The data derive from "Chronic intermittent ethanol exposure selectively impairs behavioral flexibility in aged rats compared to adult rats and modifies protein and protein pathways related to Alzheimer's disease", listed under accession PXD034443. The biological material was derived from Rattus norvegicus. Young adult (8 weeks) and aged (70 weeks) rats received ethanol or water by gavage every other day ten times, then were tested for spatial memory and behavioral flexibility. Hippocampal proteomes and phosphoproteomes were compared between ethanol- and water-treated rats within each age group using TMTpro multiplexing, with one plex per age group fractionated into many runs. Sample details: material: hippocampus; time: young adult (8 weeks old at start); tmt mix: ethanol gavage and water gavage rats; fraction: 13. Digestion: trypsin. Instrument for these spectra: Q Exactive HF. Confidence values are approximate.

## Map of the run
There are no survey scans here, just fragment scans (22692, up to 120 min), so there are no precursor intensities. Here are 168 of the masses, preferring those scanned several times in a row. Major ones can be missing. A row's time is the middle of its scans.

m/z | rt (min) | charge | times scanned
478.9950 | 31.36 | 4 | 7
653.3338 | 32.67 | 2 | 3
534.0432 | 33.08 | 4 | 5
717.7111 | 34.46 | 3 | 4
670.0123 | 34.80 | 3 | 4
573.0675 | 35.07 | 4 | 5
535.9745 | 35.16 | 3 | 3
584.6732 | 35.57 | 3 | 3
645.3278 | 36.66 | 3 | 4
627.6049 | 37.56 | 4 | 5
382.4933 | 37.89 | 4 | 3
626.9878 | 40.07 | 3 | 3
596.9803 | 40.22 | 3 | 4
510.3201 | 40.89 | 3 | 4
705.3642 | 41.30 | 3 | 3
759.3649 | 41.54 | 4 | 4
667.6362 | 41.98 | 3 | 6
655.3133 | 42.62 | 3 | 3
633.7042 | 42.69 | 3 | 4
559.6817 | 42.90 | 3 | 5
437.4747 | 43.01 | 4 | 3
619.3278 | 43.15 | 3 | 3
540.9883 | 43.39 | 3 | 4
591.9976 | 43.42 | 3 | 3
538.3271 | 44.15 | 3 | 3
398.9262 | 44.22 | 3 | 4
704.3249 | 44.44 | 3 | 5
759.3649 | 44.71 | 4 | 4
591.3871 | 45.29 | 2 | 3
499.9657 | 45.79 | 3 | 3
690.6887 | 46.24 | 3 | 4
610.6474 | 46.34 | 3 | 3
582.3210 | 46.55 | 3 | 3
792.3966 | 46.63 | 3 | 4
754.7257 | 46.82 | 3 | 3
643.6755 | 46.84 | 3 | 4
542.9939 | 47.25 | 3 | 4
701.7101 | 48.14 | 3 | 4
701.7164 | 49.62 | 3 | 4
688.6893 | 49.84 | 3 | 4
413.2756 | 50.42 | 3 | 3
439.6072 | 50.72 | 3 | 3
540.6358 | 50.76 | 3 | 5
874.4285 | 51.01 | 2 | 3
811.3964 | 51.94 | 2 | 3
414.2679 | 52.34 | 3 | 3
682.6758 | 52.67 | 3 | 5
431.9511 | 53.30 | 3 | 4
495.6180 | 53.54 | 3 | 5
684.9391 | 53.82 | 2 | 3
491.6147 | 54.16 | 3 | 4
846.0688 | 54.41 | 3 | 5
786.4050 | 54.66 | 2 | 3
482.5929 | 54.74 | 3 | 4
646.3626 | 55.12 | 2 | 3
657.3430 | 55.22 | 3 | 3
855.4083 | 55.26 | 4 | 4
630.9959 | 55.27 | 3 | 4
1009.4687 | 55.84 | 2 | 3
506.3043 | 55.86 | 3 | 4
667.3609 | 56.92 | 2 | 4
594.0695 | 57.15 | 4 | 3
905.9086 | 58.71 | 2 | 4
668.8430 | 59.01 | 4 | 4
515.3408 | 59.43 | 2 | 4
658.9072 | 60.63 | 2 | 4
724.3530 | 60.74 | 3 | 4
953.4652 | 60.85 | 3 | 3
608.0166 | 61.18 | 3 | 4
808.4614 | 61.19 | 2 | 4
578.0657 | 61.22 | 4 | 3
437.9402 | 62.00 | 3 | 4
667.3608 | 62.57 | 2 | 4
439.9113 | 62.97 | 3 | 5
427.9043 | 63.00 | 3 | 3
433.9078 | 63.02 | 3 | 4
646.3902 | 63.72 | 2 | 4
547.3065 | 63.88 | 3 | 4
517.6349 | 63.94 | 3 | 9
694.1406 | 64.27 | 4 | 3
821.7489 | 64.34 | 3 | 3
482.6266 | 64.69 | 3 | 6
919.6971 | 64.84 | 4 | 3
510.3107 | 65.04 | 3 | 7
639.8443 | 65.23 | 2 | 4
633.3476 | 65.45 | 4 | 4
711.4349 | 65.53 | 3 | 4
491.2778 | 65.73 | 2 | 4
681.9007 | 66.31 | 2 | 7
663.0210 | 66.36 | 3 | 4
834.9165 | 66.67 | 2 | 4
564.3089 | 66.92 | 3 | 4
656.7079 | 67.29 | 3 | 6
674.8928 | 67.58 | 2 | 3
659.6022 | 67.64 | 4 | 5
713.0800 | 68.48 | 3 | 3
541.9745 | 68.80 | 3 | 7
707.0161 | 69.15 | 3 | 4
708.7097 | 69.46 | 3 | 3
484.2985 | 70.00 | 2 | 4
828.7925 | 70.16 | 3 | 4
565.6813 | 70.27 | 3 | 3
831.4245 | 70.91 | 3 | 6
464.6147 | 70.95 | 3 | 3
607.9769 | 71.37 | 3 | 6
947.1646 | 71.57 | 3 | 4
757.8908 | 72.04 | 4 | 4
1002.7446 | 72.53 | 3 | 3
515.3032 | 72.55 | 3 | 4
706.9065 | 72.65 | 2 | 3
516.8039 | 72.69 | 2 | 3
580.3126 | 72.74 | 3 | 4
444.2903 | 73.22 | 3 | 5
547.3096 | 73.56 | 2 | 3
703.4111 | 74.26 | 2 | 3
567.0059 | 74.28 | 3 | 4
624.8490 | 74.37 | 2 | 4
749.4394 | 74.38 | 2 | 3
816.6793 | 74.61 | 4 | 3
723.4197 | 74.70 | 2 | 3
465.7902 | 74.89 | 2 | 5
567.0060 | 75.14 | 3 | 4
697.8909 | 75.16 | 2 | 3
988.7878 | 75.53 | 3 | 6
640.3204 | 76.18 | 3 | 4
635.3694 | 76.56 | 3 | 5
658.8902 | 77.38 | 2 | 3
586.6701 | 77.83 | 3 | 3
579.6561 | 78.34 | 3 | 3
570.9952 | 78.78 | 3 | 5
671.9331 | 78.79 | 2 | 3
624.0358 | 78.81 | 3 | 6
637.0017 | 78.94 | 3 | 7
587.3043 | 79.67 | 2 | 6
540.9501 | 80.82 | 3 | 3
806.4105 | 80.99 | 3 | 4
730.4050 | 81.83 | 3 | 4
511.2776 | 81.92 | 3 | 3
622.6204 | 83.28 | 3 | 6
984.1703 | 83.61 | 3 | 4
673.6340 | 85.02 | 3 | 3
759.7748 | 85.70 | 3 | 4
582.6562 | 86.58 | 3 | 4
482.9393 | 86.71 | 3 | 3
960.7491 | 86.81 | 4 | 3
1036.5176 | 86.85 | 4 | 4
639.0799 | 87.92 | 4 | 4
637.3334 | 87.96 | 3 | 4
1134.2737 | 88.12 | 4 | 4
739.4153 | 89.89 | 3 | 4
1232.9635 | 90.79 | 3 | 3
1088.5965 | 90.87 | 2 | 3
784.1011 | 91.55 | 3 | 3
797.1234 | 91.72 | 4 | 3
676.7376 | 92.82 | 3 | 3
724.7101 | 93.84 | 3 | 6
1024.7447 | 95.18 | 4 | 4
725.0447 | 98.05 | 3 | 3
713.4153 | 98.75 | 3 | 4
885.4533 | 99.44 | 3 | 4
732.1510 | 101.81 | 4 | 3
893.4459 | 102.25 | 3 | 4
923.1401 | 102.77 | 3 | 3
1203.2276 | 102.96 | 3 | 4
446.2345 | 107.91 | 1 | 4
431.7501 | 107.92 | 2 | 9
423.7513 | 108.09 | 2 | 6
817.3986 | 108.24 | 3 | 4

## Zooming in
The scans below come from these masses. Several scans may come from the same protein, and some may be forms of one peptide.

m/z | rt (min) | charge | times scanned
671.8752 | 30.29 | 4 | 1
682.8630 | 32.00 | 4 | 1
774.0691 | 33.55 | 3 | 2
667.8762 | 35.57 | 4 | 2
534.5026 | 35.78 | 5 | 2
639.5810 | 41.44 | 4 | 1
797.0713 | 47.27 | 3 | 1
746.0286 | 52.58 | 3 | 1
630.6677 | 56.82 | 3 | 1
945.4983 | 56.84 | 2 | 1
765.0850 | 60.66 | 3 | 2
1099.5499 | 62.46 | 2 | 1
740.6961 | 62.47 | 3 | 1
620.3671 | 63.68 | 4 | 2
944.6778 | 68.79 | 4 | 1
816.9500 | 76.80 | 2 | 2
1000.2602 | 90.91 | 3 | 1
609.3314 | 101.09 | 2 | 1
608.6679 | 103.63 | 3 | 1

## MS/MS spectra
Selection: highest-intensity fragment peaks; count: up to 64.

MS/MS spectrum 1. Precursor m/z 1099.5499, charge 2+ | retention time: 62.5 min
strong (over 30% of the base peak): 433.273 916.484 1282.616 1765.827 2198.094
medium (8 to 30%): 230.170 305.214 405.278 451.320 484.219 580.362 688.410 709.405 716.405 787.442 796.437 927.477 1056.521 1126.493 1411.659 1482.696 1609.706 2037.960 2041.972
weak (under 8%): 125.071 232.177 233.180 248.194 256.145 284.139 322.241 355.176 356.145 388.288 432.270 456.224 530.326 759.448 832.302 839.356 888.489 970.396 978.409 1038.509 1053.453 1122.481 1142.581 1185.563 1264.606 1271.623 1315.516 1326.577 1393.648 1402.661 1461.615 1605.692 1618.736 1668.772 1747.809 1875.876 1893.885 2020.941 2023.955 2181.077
Leading candidate: [TMTpro]-QPWAEPEEMSEEK[TMTpro]
Probability: 99%
From: Vesicular glutamate transporter 1 (Slc17a7, Q62634)
Labelled peaks:
  256.15 int(PW-CO)
  284.14 int(PW)
  305.21 whole tag
  355.18 int(PWA)
  356.15 int(EPE)
  405.28 a1+
  433.27 b1+
  451.32 y1+
  484.22 int(PWAE)
  530.33 b2+
  580.36 y2+
  688.41 a3+
  709.41 y3+
  716.41 b3+
  759.45 a4+
  787.44 b4+
  796.44 y4+
  888.49 a5+
  916.48 b5+
  927.48 y5+
  1038.51 y6-H2O+
  1056.52 y6+
  1142.58 b7+
  1185.56 y7+
  1264.61 y8-H2O+
  1271.62 b8+
  1282.62 y8+
  1393.65 y9-H2O+
  1402.66 b9+
  1411.66 y9+
  1482.70 y10+
  1618.74 b11+
  1668.77 y11+
  1765.83 y12+
  2198.09 precursor+

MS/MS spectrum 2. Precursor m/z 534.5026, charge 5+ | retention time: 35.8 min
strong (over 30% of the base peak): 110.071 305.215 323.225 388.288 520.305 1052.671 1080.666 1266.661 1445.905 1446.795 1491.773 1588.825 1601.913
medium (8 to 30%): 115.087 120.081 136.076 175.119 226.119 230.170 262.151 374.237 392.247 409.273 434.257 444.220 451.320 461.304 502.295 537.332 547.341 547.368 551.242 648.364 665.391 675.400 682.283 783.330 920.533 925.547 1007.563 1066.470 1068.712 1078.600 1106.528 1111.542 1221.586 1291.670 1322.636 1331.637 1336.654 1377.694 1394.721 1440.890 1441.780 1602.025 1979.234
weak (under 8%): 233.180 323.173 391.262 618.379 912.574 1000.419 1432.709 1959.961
Leading candidate: [TMTpro]-SQQK[TMTpro]PPQGMAMK[TMTpro]PGDR
Probability: 99%
From: Phosphoacetylglucosamine mutase (Pgm3, A6I1U8)
Labelled peaks:
  175.12 y1+
  305.22 whole tag
  323.17 int(PPQ)
  392.25 b1+
  444.22 y4+
  502.30 b2-H2O+
  520.31 b2+
  648.36 b3+
  1007.56 y6+
  1052.67 a4+
  1078.60 y7+
  1080.67 b4+
  1266.66 y9+
  1377.69 y10-NH3+
  1394.72 y10+
  1491.77 y11+
  1588.83 y12+

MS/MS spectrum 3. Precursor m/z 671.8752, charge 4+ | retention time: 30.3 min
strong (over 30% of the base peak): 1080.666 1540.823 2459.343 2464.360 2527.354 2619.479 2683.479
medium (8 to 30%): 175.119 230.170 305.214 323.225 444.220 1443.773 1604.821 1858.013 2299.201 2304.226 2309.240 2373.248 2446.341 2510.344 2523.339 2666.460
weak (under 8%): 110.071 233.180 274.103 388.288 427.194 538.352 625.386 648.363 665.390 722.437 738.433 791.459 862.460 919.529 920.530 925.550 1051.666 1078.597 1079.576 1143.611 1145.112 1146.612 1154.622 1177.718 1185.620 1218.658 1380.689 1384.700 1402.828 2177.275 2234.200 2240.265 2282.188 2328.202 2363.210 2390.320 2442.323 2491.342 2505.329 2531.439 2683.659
Relative to scan 2, the neutral mass is about 16.00 Da heavier. Shared peaks include that scan's b3+, b4+, y1+, y4+ and y7+. Moved by the same mass: that scan's y12+ to 1604.82.
Leading candidate: [TMTpro]-SQQK[TMTpro]PPQGM[Oxidation]AMK[TMTpro]PGDR
Probability: 85%
From: Phosphoacetylglucosamine mutase (Pgm3, A6I1U8)
Labelled peaks:
  175.12 y1+
  305.21 whole tag
  427.19 y4-NH3+
  444.22 y4+
  648.36 b3+
  1078.60 y7+
  1080.67 b4+
  1177.72 b5+
  1218.66 y9-CH4SO+
  1402.83 b7+
  1443.77 y11-CH4SO+
  1540.82 y12-CH4SO+
  1604.82 y12+
  2177.28 b12-CH4SO+
  2510.34 b15+

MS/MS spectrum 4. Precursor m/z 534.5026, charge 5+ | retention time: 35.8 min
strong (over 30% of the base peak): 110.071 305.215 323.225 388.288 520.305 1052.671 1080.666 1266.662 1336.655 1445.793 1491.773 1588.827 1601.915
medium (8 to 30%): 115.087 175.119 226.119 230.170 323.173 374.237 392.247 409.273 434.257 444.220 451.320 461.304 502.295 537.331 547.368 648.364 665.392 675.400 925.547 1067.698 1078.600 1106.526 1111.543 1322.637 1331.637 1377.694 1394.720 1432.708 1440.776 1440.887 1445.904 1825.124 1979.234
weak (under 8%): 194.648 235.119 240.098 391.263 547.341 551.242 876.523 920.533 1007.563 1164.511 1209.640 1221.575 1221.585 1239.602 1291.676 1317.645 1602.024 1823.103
Same precursor as scan 2 and at about the same time. Shared peaks include that scan's y1+, y4+, y6+, y7+, y9+, y10+, y11+ and y12+.
Leading candidate: [TMTpro]-SQQK[TMTpro]PPQGMAMK[TMTpro]PGDR
Probability: 99%
From: Phosphoacetylglucosamine mutase (Pgm3, A6I1U8)
Labelled peaks:
  175.12 y1+
  305.22 whole tag
  323.17 int(PPQ)
  392.25 b1+
  444.22 y4+
  502.30 b2-H2O+
  520.31 b2+
  648.36 b3+
  876.52 y5+
  1007.56 y6+
  1052.67 a4+
  1078.60 y7+
  1080.67 b4+
  1209.64 y8+
  1266.66 y9+
  1377.69 y10-NH3+
  1394.72 y10+
  1491.77 y11+
  1588.83 y12+

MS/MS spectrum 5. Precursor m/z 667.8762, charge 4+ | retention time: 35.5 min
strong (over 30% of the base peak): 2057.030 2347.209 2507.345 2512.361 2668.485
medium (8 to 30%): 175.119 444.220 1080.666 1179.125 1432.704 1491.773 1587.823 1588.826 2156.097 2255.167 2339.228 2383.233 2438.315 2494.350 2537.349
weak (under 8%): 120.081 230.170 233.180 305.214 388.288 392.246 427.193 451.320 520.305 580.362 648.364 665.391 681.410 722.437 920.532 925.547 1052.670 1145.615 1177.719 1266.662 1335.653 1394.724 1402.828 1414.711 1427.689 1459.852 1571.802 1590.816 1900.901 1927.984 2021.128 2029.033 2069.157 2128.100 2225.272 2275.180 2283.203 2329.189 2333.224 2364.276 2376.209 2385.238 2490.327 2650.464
Same neutral mass as scan 2, at another charge and at about the same time. Shared peaks include scan 2's b3+, b4+, y1+, y4+, y9+, y10+, y11+ and y12+.
Leading candidate: [TMTpro]-SQQK[TMTpro]PPQGMAMK[TMTpro]PGDR
Probability: 99%
From: Phosphoacetylglucosamine mutase (Pgm3, A6I1U8)
Labelled peaks:
  175.12 y1+
  305.21 whole tag
  392.25 b1+
  427.19 y4-NH3+
  444.22 y4+
  520.31 b2+
  580.36 b5-H2O++
  648.36 b3+
  1052.67 a4+
  1080.67 b4+
  1177.72 b5+
  1266.66 y9+
  1394.72 y10+
  1402.83 b7+
  1459.85 b8+
  1491.77 y11+
  1571.80 y12-NH3+
  1588.83 y12+
  2021.13 y13+
  2225.27 b12+
  2668.49 precursor+

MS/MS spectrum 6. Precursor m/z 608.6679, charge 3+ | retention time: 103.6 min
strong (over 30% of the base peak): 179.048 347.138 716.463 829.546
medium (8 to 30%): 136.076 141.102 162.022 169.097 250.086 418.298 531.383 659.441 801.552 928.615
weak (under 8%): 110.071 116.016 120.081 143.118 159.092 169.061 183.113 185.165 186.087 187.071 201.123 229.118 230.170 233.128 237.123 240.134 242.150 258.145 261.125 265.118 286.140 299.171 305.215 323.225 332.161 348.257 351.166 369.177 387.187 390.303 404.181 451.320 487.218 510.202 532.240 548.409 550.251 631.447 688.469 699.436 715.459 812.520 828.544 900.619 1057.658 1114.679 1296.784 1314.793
Leading candidate: [TMTpro]-ILQGLVEGVTYPAC[Carbamidomethyl]
Probability: 99%
From: Vesicular glutamate transporter 1 (Slc17a7, Q62634) (or a close relative)
Labelled peaks:
  136.08 Imm-Y
  141.10 int(PA-CO)
  169.06 int(EG-H2O)
  169.10 int(PA)
  179.05 y1+
  183.11 int(VT-H2O)
  186.09 int(QG)
  187.07 int(EG)
  201.12 int(VT)
  229.12 int(VE)
  233.13 int(YP-CO)
  237.12 int(TY-CO)
  240.13 int(GVT-H2O)
  242.15 int(LQ)
  250.09 y2+
  258.15 int(GVT)
  261.13 int(YP)
  265.12 int(TY)
  286.14 int(VEG)
  299.17 int(LQG)
  305.22 whole tag
  332.16 int(YPA)
  347.14 y3+
  387.19 int(EGVT)
  390.30 a1+
  418.30 b1+
  510.20 y4+
  531.38 b2+
  631.45 a3+
  659.44 b3+
  688.47 a4+
  699.44 b4-NH3+
  716.46 b4+
  801.55 a5+
  812.52 b5-NH3+
  829.55 b5+
  900.62 a6+
  928.62 b6+
  1057.66 b7+
  1114.68 b8+
  1296.78 b10-H2O+
  1314.79 b10+

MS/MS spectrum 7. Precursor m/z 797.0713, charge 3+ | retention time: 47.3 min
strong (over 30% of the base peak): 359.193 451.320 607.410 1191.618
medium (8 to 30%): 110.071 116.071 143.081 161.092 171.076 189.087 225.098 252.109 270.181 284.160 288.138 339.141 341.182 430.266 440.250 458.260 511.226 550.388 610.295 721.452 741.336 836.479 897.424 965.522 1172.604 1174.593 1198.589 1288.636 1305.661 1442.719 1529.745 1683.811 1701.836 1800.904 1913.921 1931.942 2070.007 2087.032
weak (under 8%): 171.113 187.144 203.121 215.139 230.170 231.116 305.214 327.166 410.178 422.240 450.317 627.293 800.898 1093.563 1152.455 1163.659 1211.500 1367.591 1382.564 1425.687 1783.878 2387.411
Leading candidate: STIGVMVTASHNPEEDNGVK[TMTpro]
Probability: 99%
From: Phosphoacetylglucosamine mutase (Pgm3, A6I1U8)
Labelled peaks:
  110.07 Imm-H
  161.09 a2+
  171.08 b2-H2O+
  171.11 int(IG)
  187.14 int(TI-CO)
  189.09 b2+
  203.12 int(VM-CO)
  215.14 int(TI)
  225.10 int(SH)
  231.12 int(VM)
  252.11 int(HN)
  270.18 int(IGV)
  284.16 b3-H2O+
  288.14 int(GVM)
  305.21 whole tag
  339.14 int(SHN)
  341.18 b4-H2O+
  359.19 b4+
  410.18 int(ASHN)
  430.27 a5+
  440.25 b5-H2O+
  451.32 y1+
  458.26 b5+
  550.39 y2+
  607.41 y3+
  721.45 y4+
  800.90 y12++
  836.48 y5+
  965.52 y6+
  1174.59 y8-NH3+
  1191.62 y8+
  1198.59 b12+
  1288.64 y9-NH3+
  1305.66 y9+
  1425.69 y10-NH3+
  1442.72 y10+
  1529.75 y11+
  1683.81 y13-H2O+
  1701.84 y13+
  1783.88 y14-NH3+
  1800.90 y14+
  1913.92 y15-H2O+
  1931.94 y15+
  2070.01 y17-H2O+

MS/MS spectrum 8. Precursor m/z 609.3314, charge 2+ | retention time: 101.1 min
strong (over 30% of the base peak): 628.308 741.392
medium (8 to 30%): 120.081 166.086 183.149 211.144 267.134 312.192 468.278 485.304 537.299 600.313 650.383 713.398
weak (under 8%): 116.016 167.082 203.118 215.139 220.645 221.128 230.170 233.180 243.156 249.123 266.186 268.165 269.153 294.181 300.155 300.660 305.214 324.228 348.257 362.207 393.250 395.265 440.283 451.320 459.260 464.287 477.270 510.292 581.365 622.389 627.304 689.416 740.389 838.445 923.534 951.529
Leading candidate: [TMTpro]-YC[Carbamidomethyl]LPLTF
Probability: 99%
From: F-box only protein 3 (Fbxo3, D4ABP9)
Labelled peaks:
  120.08 Imm-F
  166.09 y1+
  183.15 int(LP-CO)
  211.14 int(LP)
  215.14 int(LT)
  249.12 y2-H2O+
  267.13 y2+
  294.18 int(PLT-H2O)
  305.21 whole tag
  312.19 int(PLT)
  324.23 int(LPL)
  362.21 y3-H2O+
  440.28 a1+
  459.26 y4-H2O+
  468.28 b1+
  477.27 y4+
  600.31 a2+
  628.31 b2+
  713.40 a3+
  741.39 b3+
  838.45 b4+
  923.53 a5+
  951.53 b5+

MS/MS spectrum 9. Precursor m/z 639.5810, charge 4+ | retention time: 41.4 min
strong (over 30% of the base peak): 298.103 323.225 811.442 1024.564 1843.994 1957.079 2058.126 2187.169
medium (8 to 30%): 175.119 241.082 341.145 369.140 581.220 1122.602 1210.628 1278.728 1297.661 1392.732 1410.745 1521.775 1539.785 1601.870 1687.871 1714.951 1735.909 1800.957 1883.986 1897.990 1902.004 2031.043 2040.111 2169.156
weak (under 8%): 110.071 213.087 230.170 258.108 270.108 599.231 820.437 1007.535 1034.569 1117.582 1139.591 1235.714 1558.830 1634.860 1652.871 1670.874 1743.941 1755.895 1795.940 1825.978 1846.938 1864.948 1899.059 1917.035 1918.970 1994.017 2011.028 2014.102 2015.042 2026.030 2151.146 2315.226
Leading candidate: [TMTpro]-Q[Ammonia-loss]EGAETLELSADGRPVTTHTR
Probability: 70%
From: Vesicular glutamate transporter 1 (Slc17a7, Q62634), if the peptide is right
Labelled peaks:
  110.07 Imm-H
  175.12 y1+
  258.11 int(EGA)
  811.44 y7+
  1007.54 y9-NH3+
  1024.56 y9+
  1139.59 y10+
  1210.63 y11+
  1297.66 y12+
  1392.73 y13-H2O+
  1410.75 y13+
  1521.78 y14-H2O+
  1539.79 y14+
  1634.86 y15-H2O+
  1652.87 y15+
  1735.91 y16-H2O+
  1864.95 y17-H2O+
  2011.03 y19+

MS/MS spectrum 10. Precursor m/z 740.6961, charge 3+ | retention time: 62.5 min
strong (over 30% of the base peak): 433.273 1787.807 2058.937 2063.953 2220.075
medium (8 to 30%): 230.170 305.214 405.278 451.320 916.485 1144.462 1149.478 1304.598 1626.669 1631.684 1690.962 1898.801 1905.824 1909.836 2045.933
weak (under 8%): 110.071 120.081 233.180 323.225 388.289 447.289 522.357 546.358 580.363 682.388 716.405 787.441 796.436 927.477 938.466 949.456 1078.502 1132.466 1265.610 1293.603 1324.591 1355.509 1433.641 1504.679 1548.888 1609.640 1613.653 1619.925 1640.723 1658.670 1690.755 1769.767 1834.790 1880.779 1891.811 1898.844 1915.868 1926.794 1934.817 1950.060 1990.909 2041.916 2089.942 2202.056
Against scan 1, the neutral mass is about 21.98 Da heavier. The peaks in common include scan 1's b1+, b3+, b4+, b5+, y1+, y2+, y4+ and y5+. Moved by the same mass: that scan's b8+ to 1293.60, b11+ to 1640.72, y8+ to 1304.60, y9+ to 1433.64, y10+ to 1504.68.
Leading candidate: [TMTpro]-QPWAEPEEMSEEK[TMTpro], carrying a sodium ion in place of a proton (+21.982 Da) at an undetermined site
Probability: 90%
From: Vesicular glutamate transporter 1 (Slc17a7, Q62634)
Labelled peaks:
  305.21 whole tag
  405.28 a1+
  433.27 b1+
  451.32 y1+
  580.36 y2+
  716.41 b3+
  787.44 b4+
  796.44 y4+
  916.49 b5+
  927.48 y5+
  1265.61 a8+
  1293.60 b8+
  1304.60 y8+
  1433.64 y9+
  1504.68 y10+
  1640.72 b11+
  1690.76 y11+
  1769.77 b12+
  1787.81 y12+
  2220.08 precursor+

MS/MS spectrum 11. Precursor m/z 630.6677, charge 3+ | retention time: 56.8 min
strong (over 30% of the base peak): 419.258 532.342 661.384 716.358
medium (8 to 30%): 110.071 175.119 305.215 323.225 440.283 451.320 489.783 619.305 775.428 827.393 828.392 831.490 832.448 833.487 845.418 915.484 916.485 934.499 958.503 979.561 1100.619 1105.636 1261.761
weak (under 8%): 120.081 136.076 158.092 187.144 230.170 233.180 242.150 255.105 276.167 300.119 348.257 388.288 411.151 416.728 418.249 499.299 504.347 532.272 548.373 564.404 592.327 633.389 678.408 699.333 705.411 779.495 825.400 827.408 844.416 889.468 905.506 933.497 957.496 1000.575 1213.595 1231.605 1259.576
Leading candidate: [TMTpro]-NLENGTLQPSDLER
Probability: 99%
From: Serine/threonine-protein kinase 24 (Stk24, B0LT89)
Labelled peaks:
  158.09 y1-NH3+
  175.12 y1+
  242.15 int(LQ)
  300.12 int(PSD)
  305.22 whole tag
  419.26 b1+
  504.35 a2+
  532.27 y4+
  532.34 b2+
  619.31 y5+
  633.39 a3+
  661.38 b3+
  699.33 y6-NH3+
  716.36 y6+
  775.43 b4+
  827.39 y7-NH3+
  832.45 b5+
  844.42 y7+
  905.51 a6+
  915.48 b6-H2O+
  933.50 b6+
  957.50 y8+

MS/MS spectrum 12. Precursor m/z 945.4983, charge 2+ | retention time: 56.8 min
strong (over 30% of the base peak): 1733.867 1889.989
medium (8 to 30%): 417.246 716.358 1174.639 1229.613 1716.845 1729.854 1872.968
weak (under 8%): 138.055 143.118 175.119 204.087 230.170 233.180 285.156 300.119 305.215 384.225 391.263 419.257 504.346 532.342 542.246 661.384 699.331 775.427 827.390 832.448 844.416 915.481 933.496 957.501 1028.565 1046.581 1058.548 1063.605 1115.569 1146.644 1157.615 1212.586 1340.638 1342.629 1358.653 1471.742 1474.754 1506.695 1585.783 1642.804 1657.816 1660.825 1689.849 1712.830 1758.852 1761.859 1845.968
The same neutral mass as scan 11, in a different charge state and at about the same time. The peaks in common include scan 11's b3+, b4+, b5+, b6+, y1+, y6+, y7+ and y8+.
Leading candidate: [TMTpro]-NLENGTLQPSDLER
Probability: 99%
From: Serine/threonine-protein kinase 24 (Stk24, B0LT89)
Labelled peaks:
  175.12 y1+
  300.12 int(PSD)
  305.22 whole tag
  391.26 a1+
  417.25 y3+
  419.26 b1+
  504.35 a2+
  532.34 b2+
  542.25 int(PSDLE)
  661.38 b3+
  699.33 y6-NH3+
  716.36 y6+
  775.43 b4+
  827.39 y7-NH3+
  832.45 b5+
  844.42 y7+
  915.48 b6-H2O+
  933.50 b6+
  957.50 y8+
  1028.57 b7-H2O+
  1046.58 b7+
  1058.55 y9+
  1115.57 y10+
  1146.64 a8+
  1157.62 b8-NH3+
  1174.64 b8+
  1212.59 y11-NH3+
  1229.61 y11+
  1340.64 y12-H2O+
  1358.65 y12+
  1471.74 y13+
  1889.99 precursor+

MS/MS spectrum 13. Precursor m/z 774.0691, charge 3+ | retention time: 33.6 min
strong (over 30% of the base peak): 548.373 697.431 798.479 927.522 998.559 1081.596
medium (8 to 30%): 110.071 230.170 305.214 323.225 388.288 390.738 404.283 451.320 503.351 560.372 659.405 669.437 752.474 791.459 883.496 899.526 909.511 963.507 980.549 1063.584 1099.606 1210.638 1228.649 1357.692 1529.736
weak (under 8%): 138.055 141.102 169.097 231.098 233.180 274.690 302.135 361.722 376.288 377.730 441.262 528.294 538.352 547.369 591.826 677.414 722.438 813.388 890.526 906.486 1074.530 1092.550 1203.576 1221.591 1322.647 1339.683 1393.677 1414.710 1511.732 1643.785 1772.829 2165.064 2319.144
Leading candidate: [TMTpro]-VVGHTEATEEGDNEPK[TMTpro]
Probability: 99%
From: Shroom family member 4 (Shroom4, F1LVL5)
Labelled peaks:
  110.07 Imm-H
  231.10 int(TE)
  274.69 y2++
  302.14 int(TEA)
  305.21 whole tag
  376.29 a1+
  390.74 b5-H2O++
  404.28 b1+
  451.32 y1+
  503.35 b2+
  548.37 y2+
  560.37 b3+
  659.41 y3-H2O+
  669.44 a4+
  677.41 y3+
  697.43 b4+
  791.46 y4+
  798.48 b5+
  813.39 b13-H2O++
  899.53 a6+
  906.49 y5+
  909.51 b6-H2O+
  927.52 b6+
  963.51 y6+
  980.55 b7-H2O+
  998.56 b7+
  1074.53 y7-H2O+
  1081.60 b8-H2O+
  1092.55 y7+
  1099.61 b8+
  1203.58 y8-H2O+
  1210.64 b9-H2O+
  1221.59 y8+
  1228.65 b9+
  1322.65 y9+
  1339.68 b10-H2O+
  1357.69 b10+
  1393.68 y10+
  1414.71 b11+
  1511.73 b12-H2O+
  1529.74 b12+
  1643.79 b13+
  1772.83 b14+

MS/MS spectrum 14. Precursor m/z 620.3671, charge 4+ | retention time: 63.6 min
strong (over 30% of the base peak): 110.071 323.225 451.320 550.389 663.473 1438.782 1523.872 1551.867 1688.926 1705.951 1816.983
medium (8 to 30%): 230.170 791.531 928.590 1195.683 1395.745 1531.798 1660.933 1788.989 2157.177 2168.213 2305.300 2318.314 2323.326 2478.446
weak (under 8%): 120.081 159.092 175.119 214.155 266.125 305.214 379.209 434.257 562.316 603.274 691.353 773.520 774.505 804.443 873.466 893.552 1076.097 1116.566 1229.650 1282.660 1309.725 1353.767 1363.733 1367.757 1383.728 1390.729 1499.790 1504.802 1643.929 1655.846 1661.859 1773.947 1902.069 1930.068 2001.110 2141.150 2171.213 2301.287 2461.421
Leading candidate: none found

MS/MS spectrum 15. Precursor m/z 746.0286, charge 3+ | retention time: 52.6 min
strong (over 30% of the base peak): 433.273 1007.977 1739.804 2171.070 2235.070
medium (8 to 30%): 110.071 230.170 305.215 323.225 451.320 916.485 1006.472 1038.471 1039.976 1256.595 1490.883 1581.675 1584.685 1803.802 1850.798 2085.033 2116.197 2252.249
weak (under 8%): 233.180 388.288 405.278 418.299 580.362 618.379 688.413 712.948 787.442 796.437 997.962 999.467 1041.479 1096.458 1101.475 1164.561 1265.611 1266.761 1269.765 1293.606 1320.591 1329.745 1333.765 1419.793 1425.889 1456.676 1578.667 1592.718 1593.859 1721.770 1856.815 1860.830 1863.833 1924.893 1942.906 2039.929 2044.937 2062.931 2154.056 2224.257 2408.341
Leading candidate: [TMTpro]-QPWAEPEEM[Oxidation]SEEK[TMTpro] plus a sodium ion in place of a proton (+21.982 Da), site not determined
Probability: 40%
From: Vesicular glutamate transporter 1 (Slc17a7, Q62634), if the peptide is right
Labelled peaks:
  305.22 whole tag
  405.28 a1+
  433.27 b1+
  451.32 y1+
  580.36 y2+
  688.41 a3+
  787.44 b4+
  796.44 y4+
  916.49 b5+
  1164.56 b7+
  1256.60 y8-CH4SO+
  1265.61 a8+
  1293.61 b8+
  1320.59 y8+
  1456.68 y10-CH4SO+
  1592.72 b11-CH4SO+
  1721.77 b12-CH4SO+
  1739.80 y12-CH4SO+
  1803.80 y12+

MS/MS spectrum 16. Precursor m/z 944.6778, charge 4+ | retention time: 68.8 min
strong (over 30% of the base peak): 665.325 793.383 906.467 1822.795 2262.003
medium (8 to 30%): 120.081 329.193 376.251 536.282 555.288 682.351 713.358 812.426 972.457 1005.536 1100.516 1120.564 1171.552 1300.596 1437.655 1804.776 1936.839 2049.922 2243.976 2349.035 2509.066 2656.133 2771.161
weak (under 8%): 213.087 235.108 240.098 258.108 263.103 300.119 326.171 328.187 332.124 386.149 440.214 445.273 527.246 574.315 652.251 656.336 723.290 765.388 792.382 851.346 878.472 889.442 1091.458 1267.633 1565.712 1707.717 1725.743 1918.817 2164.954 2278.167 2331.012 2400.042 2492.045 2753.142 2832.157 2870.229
Leading candidate: [TMTpro]-AC[Carbamidomethyl]EQLVDFC[Carbamidomethyl]SPDLNPC[Carbamidomethyl]QHEAQC[Carbamidomethyl]VGTPEGPR
Probability: 99%
From: Slit homolog 1 protein (Slit1, O88279)
Labelled peaks:
  120.08 Imm-F
  213.09 int(PD)
  235.11 int(DF-CO)
  240.10 int(EQ-H2O)
  258.11 int(EQ)
  263.10 int(DF)
  300.12 int(SPD)
  326.17 int(PDL)
  328.19 int(LVD)
  329.19 y3+
  376.25 b1+
  386.15 int(PC[Carbamidomethyl]Q)
  440.21 int(PDLN)
  536.28 b2+
  555.29 y5+
  652.25 int(PC[Carbamidomethyl]QHE)
  656.34 y6+
  665.33 b3+
  713.36 y7+
  723.29 int(PC[Carbamidomethyl]QHEA)
  765.39 a4+
  793.38 b4+
  812.43 y8+
  878.47 a5+
  889.44 b5-NH3+
  906.47 b5+
  972.46 y9+
  1005.54 b6+
  1100.52 y10+
  1120.56 b7+
  1171.55 y11+
  1267.63 b8+
  1300.60 y12+
  1437.66 y13+
  1565.71 y14+
  1725.74 y15+
  1804.78 y16-H2O+
  1822.80 y16+
  1918.82 y17-H2O+
  1936.84 y17+
  2049.92 y18+
  2164.95 y19+
  2243.98 y20-H2O+
  2262.00 y20+
  2331.01 y21-H2O+
  2349.04 y21+
  2492.05 y22-NH3+
  2509.07 y22+
  2656.13 y23+
  2753.14 y24-H2O+
  2771.16 y24+
  2870.23 y25+

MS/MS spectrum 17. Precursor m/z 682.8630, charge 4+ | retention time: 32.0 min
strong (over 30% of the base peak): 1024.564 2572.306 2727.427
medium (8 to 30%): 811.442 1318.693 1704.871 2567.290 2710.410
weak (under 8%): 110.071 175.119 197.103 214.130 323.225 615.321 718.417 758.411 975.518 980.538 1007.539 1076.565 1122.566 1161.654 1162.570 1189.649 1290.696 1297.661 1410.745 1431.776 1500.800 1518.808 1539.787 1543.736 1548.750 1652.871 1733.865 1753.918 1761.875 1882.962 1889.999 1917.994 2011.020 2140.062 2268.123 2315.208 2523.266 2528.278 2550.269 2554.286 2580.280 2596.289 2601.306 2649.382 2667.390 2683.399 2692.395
Leading candidate: [TMTpro]-RQEGAETLELSADGRPVTTHTR
Probability: 99%
From: Vesicular glutamate transporter 1 (Slc17a7, Q62634)
Labelled peaks:
  110.07 Imm-H
  175.12 y1+
  214.13 int(GR)
  615.32 y5+
  718.42 b3+
  758.41 b4-NH3+
  811.44 y7+
  975.52 b6+
  1007.54 y9-NH3+
  1024.56 y9+
  1076.57 b7+
  1122.57 y10-NH3+
  1161.65 a8+
  1189.65 b8+
  1290.70 a9+
  1297.66 y12+
  1318.69 b9+
  1410.75 y13+
  1431.78 b10+
  1500.80 b11-H2O+
  1518.81 b11+
  1539.79 y14+
  1652.87 y15+
  1704.87 b13+
  1753.92 y16+
  1882.96 y17+
  1890.00 a15+
  1917.99 b15+
  2011.02 y19+
  2140.06 y20+
  2268.12 y21+

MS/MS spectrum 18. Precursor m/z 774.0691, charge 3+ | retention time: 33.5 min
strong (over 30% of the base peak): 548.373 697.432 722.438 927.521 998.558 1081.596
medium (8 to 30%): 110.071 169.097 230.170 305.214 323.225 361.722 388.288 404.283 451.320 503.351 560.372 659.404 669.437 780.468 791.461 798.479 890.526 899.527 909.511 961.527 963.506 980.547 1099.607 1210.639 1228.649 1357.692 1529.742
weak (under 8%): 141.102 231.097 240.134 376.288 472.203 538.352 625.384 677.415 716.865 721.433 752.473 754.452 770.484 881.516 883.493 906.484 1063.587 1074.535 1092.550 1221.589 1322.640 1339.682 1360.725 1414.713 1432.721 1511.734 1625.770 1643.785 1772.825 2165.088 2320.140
The same precursor as scan 13 and at about the same time. The peaks in common include scan 13's y2+, y3+, y4+, y5+, y6+, y7+, y8+ and y9+.
Leading candidate: [TMTpro]-VVGHTEATEEGDNEPK[TMTpro]
Probability: 99%
From: Shroom family member 4 (Shroom4, F1LVL5)
Labelled peaks:
  110.07 Imm-H
  231.10 int(TE)
  305.21 whole tag
  376.29 a1+
  404.28 b1+
  451.32 y1+
  503.35 b2+
  548.37 y2+
  560.37 b3+
  659.40 y3-H2O+
  669.44 a4+
  677.42 y3+
  697.43 b4+
  770.48 a5+
  780.47 b5-H2O+
  791.46 y4+
  798.48 b5+
  899.53 a6+
  906.48 y5+
  909.51 b6-H2O+
  927.52 b6+
  963.51 y6+
  980.55 b7-H2O+
  998.56 b7+
  1074.54 y7-H2O+
  1081.60 b8-H2O+
  1092.55 y7+
  1099.61 b8+
  1210.64 b9-H2O+
  1221.59 y8+
  1228.65 b9+
  1322.64 y9+
  1339.68 b10-H2O+
  1357.69 b10+
  1414.71 b11+
  1511.73 b12-H2O+
  1529.74 b12+
  1625.77 b13-H2O+
  1643.79 b13+
  1772.83 b14+

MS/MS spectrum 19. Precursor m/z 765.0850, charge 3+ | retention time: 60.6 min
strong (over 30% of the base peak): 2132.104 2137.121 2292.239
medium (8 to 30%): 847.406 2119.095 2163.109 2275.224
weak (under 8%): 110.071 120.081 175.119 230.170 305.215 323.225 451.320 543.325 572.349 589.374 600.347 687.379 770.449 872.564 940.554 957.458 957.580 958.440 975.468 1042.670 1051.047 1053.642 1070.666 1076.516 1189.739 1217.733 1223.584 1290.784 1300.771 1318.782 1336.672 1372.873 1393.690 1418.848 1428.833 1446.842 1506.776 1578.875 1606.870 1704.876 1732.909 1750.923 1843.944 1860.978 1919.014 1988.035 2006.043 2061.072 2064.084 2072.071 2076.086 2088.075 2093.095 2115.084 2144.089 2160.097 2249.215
Leading candidate: [TMTpro]-QRPTIGLFTQC[Carbamidomethyl]SGPASLR
Probability: 99%
From: Slit homolog 1 protein (Slit1, O88279)
Labelled peaks:
  120.08 Imm-F
  175.12 y1+
  305.22 whole tag
  543.33 y5+
  572.35 b2-NH3+
  589.37 b2+
  600.35 y6+
  687.38 y7+
  770.45 b4-NH3+
  847.41 y8+
  940.55 b6-NH3+
  957.46 y9-H2O+
  957.58 b6+
  958.44 y9-NH3+
  975.47 y9+
  1042.67 a7+
  1053.64 b7-NH3+
  1070.67 b7+
  1076.52 y10+
  1189.74 a8+
  1217.73 b8+
  1223.58 y11+
  1290.78 a9+
  1300.77 b9-H2O+
  1318.78 b9+
  1336.67 y12+
  1393.69 y13+
  1418.85 a10+
  1428.83 b10-H2O+
  1446.84 b10+
  1506.78 y14+
  1578.88 a11+
  1606.87 b11+
  1704.88 y16+
  1732.91 b13-H2O+
  1750.92 b13+
  1843.94 y17-NH3+
  1860.98 y17+
  1919.01 b15+
  1988.04 b16-H2O+
  2006.04 b16+

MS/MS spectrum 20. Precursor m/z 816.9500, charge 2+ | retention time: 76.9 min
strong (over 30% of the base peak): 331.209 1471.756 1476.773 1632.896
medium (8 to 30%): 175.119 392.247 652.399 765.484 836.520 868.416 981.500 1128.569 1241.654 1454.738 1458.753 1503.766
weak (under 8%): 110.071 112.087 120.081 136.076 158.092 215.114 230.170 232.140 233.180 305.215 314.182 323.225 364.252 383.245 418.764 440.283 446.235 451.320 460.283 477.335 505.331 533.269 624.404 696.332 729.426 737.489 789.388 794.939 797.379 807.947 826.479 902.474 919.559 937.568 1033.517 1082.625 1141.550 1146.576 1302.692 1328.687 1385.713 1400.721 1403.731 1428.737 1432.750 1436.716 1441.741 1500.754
Leading candidate: [TMTpro]-SLFIATYSDVGR
Probability: 99%
From: F-box only protein 3 (Fbxo3, D4ABP9)
Labelled peaks:
  112.09 Imm-R-NH3
  120.08 Imm-F
  136.08 Imm-Y
  158.09 y1-NH3+
  175.12 y1+
  215.11 y2-NH3+
  232.14 y2+
  305.22 whole tag
  314.18 y3-NH3+
  331.21 y3+
  364.25 a1+
  392.25 b1+
  446.24 y4+
  477.34 a2+
  505.33 b2+
  533.27 y5+
  624.40 a3+
  652.40 b3+
  696.33 y6+
  737.49 a4+
  765.48 b4+
  797.38 y7+
  807.95 precursor-H2O++
  836.52 b5+
  868.42 y8+
  919.56 b6-H2O+
  937.57 b6+
  981.50 y9+
  1082.63 b7-H2O+
  1128.57 y10+
  1241.65 y11+
  1302.69 b9+
  1632.90 precursor+

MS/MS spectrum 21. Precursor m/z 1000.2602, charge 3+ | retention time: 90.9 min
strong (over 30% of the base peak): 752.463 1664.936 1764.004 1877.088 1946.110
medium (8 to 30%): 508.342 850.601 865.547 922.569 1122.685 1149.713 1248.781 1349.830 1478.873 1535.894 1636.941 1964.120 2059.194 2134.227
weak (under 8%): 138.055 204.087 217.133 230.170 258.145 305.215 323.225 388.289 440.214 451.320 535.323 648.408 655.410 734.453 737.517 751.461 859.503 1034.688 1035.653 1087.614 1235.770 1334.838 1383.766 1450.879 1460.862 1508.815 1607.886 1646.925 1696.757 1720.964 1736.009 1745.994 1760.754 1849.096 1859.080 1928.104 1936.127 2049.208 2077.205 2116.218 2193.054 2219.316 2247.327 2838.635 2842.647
Leading candidate: [TMTpro]-K[TMTpro]LPSDVTEGEVISLGLPFGK[TMTpro]
Probability: 99%
From: Polypyrimidine tract-binding protein 1 (Ptbp1, Q00438)
Labelled peaks:
  258.15 int(SLG)
  305.22 whole tag
  451.32 y1+
  508.34 y2+
  655.41 y3+
  734.45 y4-H2O+
  737.52 b1+
  752.46 y4+
  850.60 b2+
  865.55 y5+
  922.57 y6+
  1034.69 b4+
  1035.65 y7+
  1122.69 y8+
  1149.71 b5+
  1235.77 y9+
  1248.78 b6+
  1334.84 y10+
  1349.83 b7+
  1450.88 a8+
  1460.86 b8-H2O+
  1478.87 b8+
  1535.89 b9+
  1636.94 a10+
  1646.93 b10-H2O+
  1664.94 b10+
  1736.01 a11+
  1745.99 b11-H2O+
  1764.00 b11+
  1849.10 a12+
  1859.08 b12-H2O+
  1877.09 b12+
  1936.13 a13+
  1946.11 b13-H2O+
  1964.12 b13+
  2049.21 a14+
  2059.19 b14-H2O+
  2077.21 b14+
  2116.22 b15-H2O+
  2134.23 b15+
  2219.32 a16+
  2247.33 b16+

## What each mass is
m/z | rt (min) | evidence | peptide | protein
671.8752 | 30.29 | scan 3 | [TMTpro]-SQQK[TMTpro]PPQGM[Oxidation]AMK[TMTpro]PGDR | Pgm3
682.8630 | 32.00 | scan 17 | [TMTpro]-RQEGAETLELSADGRPVTTHTR | Slc17a7
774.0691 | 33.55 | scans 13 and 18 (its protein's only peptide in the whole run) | [TMTpro]-VVGHTEATEEGDNEPK[TMTpro] | Shroom4 (rests on one peptide)
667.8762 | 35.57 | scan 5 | [TMTpro]-SQQK[TMTpro]PPQGMAMK[TMTpro]PGDR | Pgm3
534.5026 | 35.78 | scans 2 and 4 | [TMTpro]-SQQK[TMTpro]PPQGMAMK[TMTpro]PGDR | Pgm3
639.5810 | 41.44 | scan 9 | [TMTpro]-Q[Ammonia-loss]EGAETLELSADGRPVTTHTR (uncertain) | Slc17a7, if the peptide is right
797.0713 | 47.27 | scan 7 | STIGVMVTASHNPEEDNGVK[TMTpro] | Pgm3
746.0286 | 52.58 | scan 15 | [TMTpro]-QPWAEPEEM[Oxidation]SEEK[TMTpro] + a sodium ion in place of a proton (+21.982 Da) (site open) (only a guess) | Slc17a7, if the peptide is right
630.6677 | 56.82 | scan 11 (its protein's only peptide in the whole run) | [TMTpro]-NLENGTLQPSDLER | Stk24 (rests on one peptide)
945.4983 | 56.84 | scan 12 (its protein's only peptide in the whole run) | [TMTpro]-NLENGTLQPSDLER | Stk24 (rests on one peptide)
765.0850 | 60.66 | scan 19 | [TMTpro]-QRPTIGLFTQC[Carbamidomethyl]SGPASLR | Slit1
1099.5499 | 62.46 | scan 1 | [TMTpro]-QPWAEPEEMSEEK[TMTpro] | Slc17a7
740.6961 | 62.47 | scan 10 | [TMTpro]-QPWAEPEEMSEEK[TMTpro] with a sodium ion in place of a proton (+21.982 Da) (unlocalised) | Slc17a7
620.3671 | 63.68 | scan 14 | not assigned | -
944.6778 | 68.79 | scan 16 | [TMTpro]-AC[Carbamidomethyl]EQLVDFC[Carbamidomethyl]SPDLNPC[Carbamidomethyl]QHEAQC[Carbamidomethyl]VGTPEGPR | Slit1
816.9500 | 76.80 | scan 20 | [TMTpro]-SLFIATYSDVGR | Fbxo3
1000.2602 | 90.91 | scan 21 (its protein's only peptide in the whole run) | [TMTpro]-K[TMTpro]LPSDVTEGEVISLGLPFGK[TMTpro] | Ptbp1 (rests on one peptide)
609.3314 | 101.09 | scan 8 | [TMTpro]-YC[Carbamidomethyl]LPLTF | Fbxo3
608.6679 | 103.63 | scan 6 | [TMTpro]-ILQGLVEGVTYPAC[Carbamidomethyl] | Slc17a7 (or a close relative)

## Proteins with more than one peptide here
- Scans 1, 6, 10 and 17: 3 peptides of Vesicular glutamate transporter 1 (Slc17a7, Q62634). These scans cover residues 26-47, 177-190 and 495-507 of its 560 residues. 1 of the peptides could also come from a close relative. Scans 9 and 15 may belong here too.
- Scans 2, 3, 4, 5 and 7: 2 peptides of Phosphoacetylglucosamine mutase (Pgm3, A6I1U8). These scans cover residues 55-74 and 256-271 of its 552 residues.
- Scans 8 and 20: 2 peptides of F-box only protein 3 (Fbxo3, D4ABP9). These scans cover residues 77-88 and 192-198 of its 480 residues.
- Scans 16 and 19: 2 peptides of Slit homolog 1 protein (Slit1, O88279). These scans cover residues 232-249 and 1039-1068 of its 1531 residues.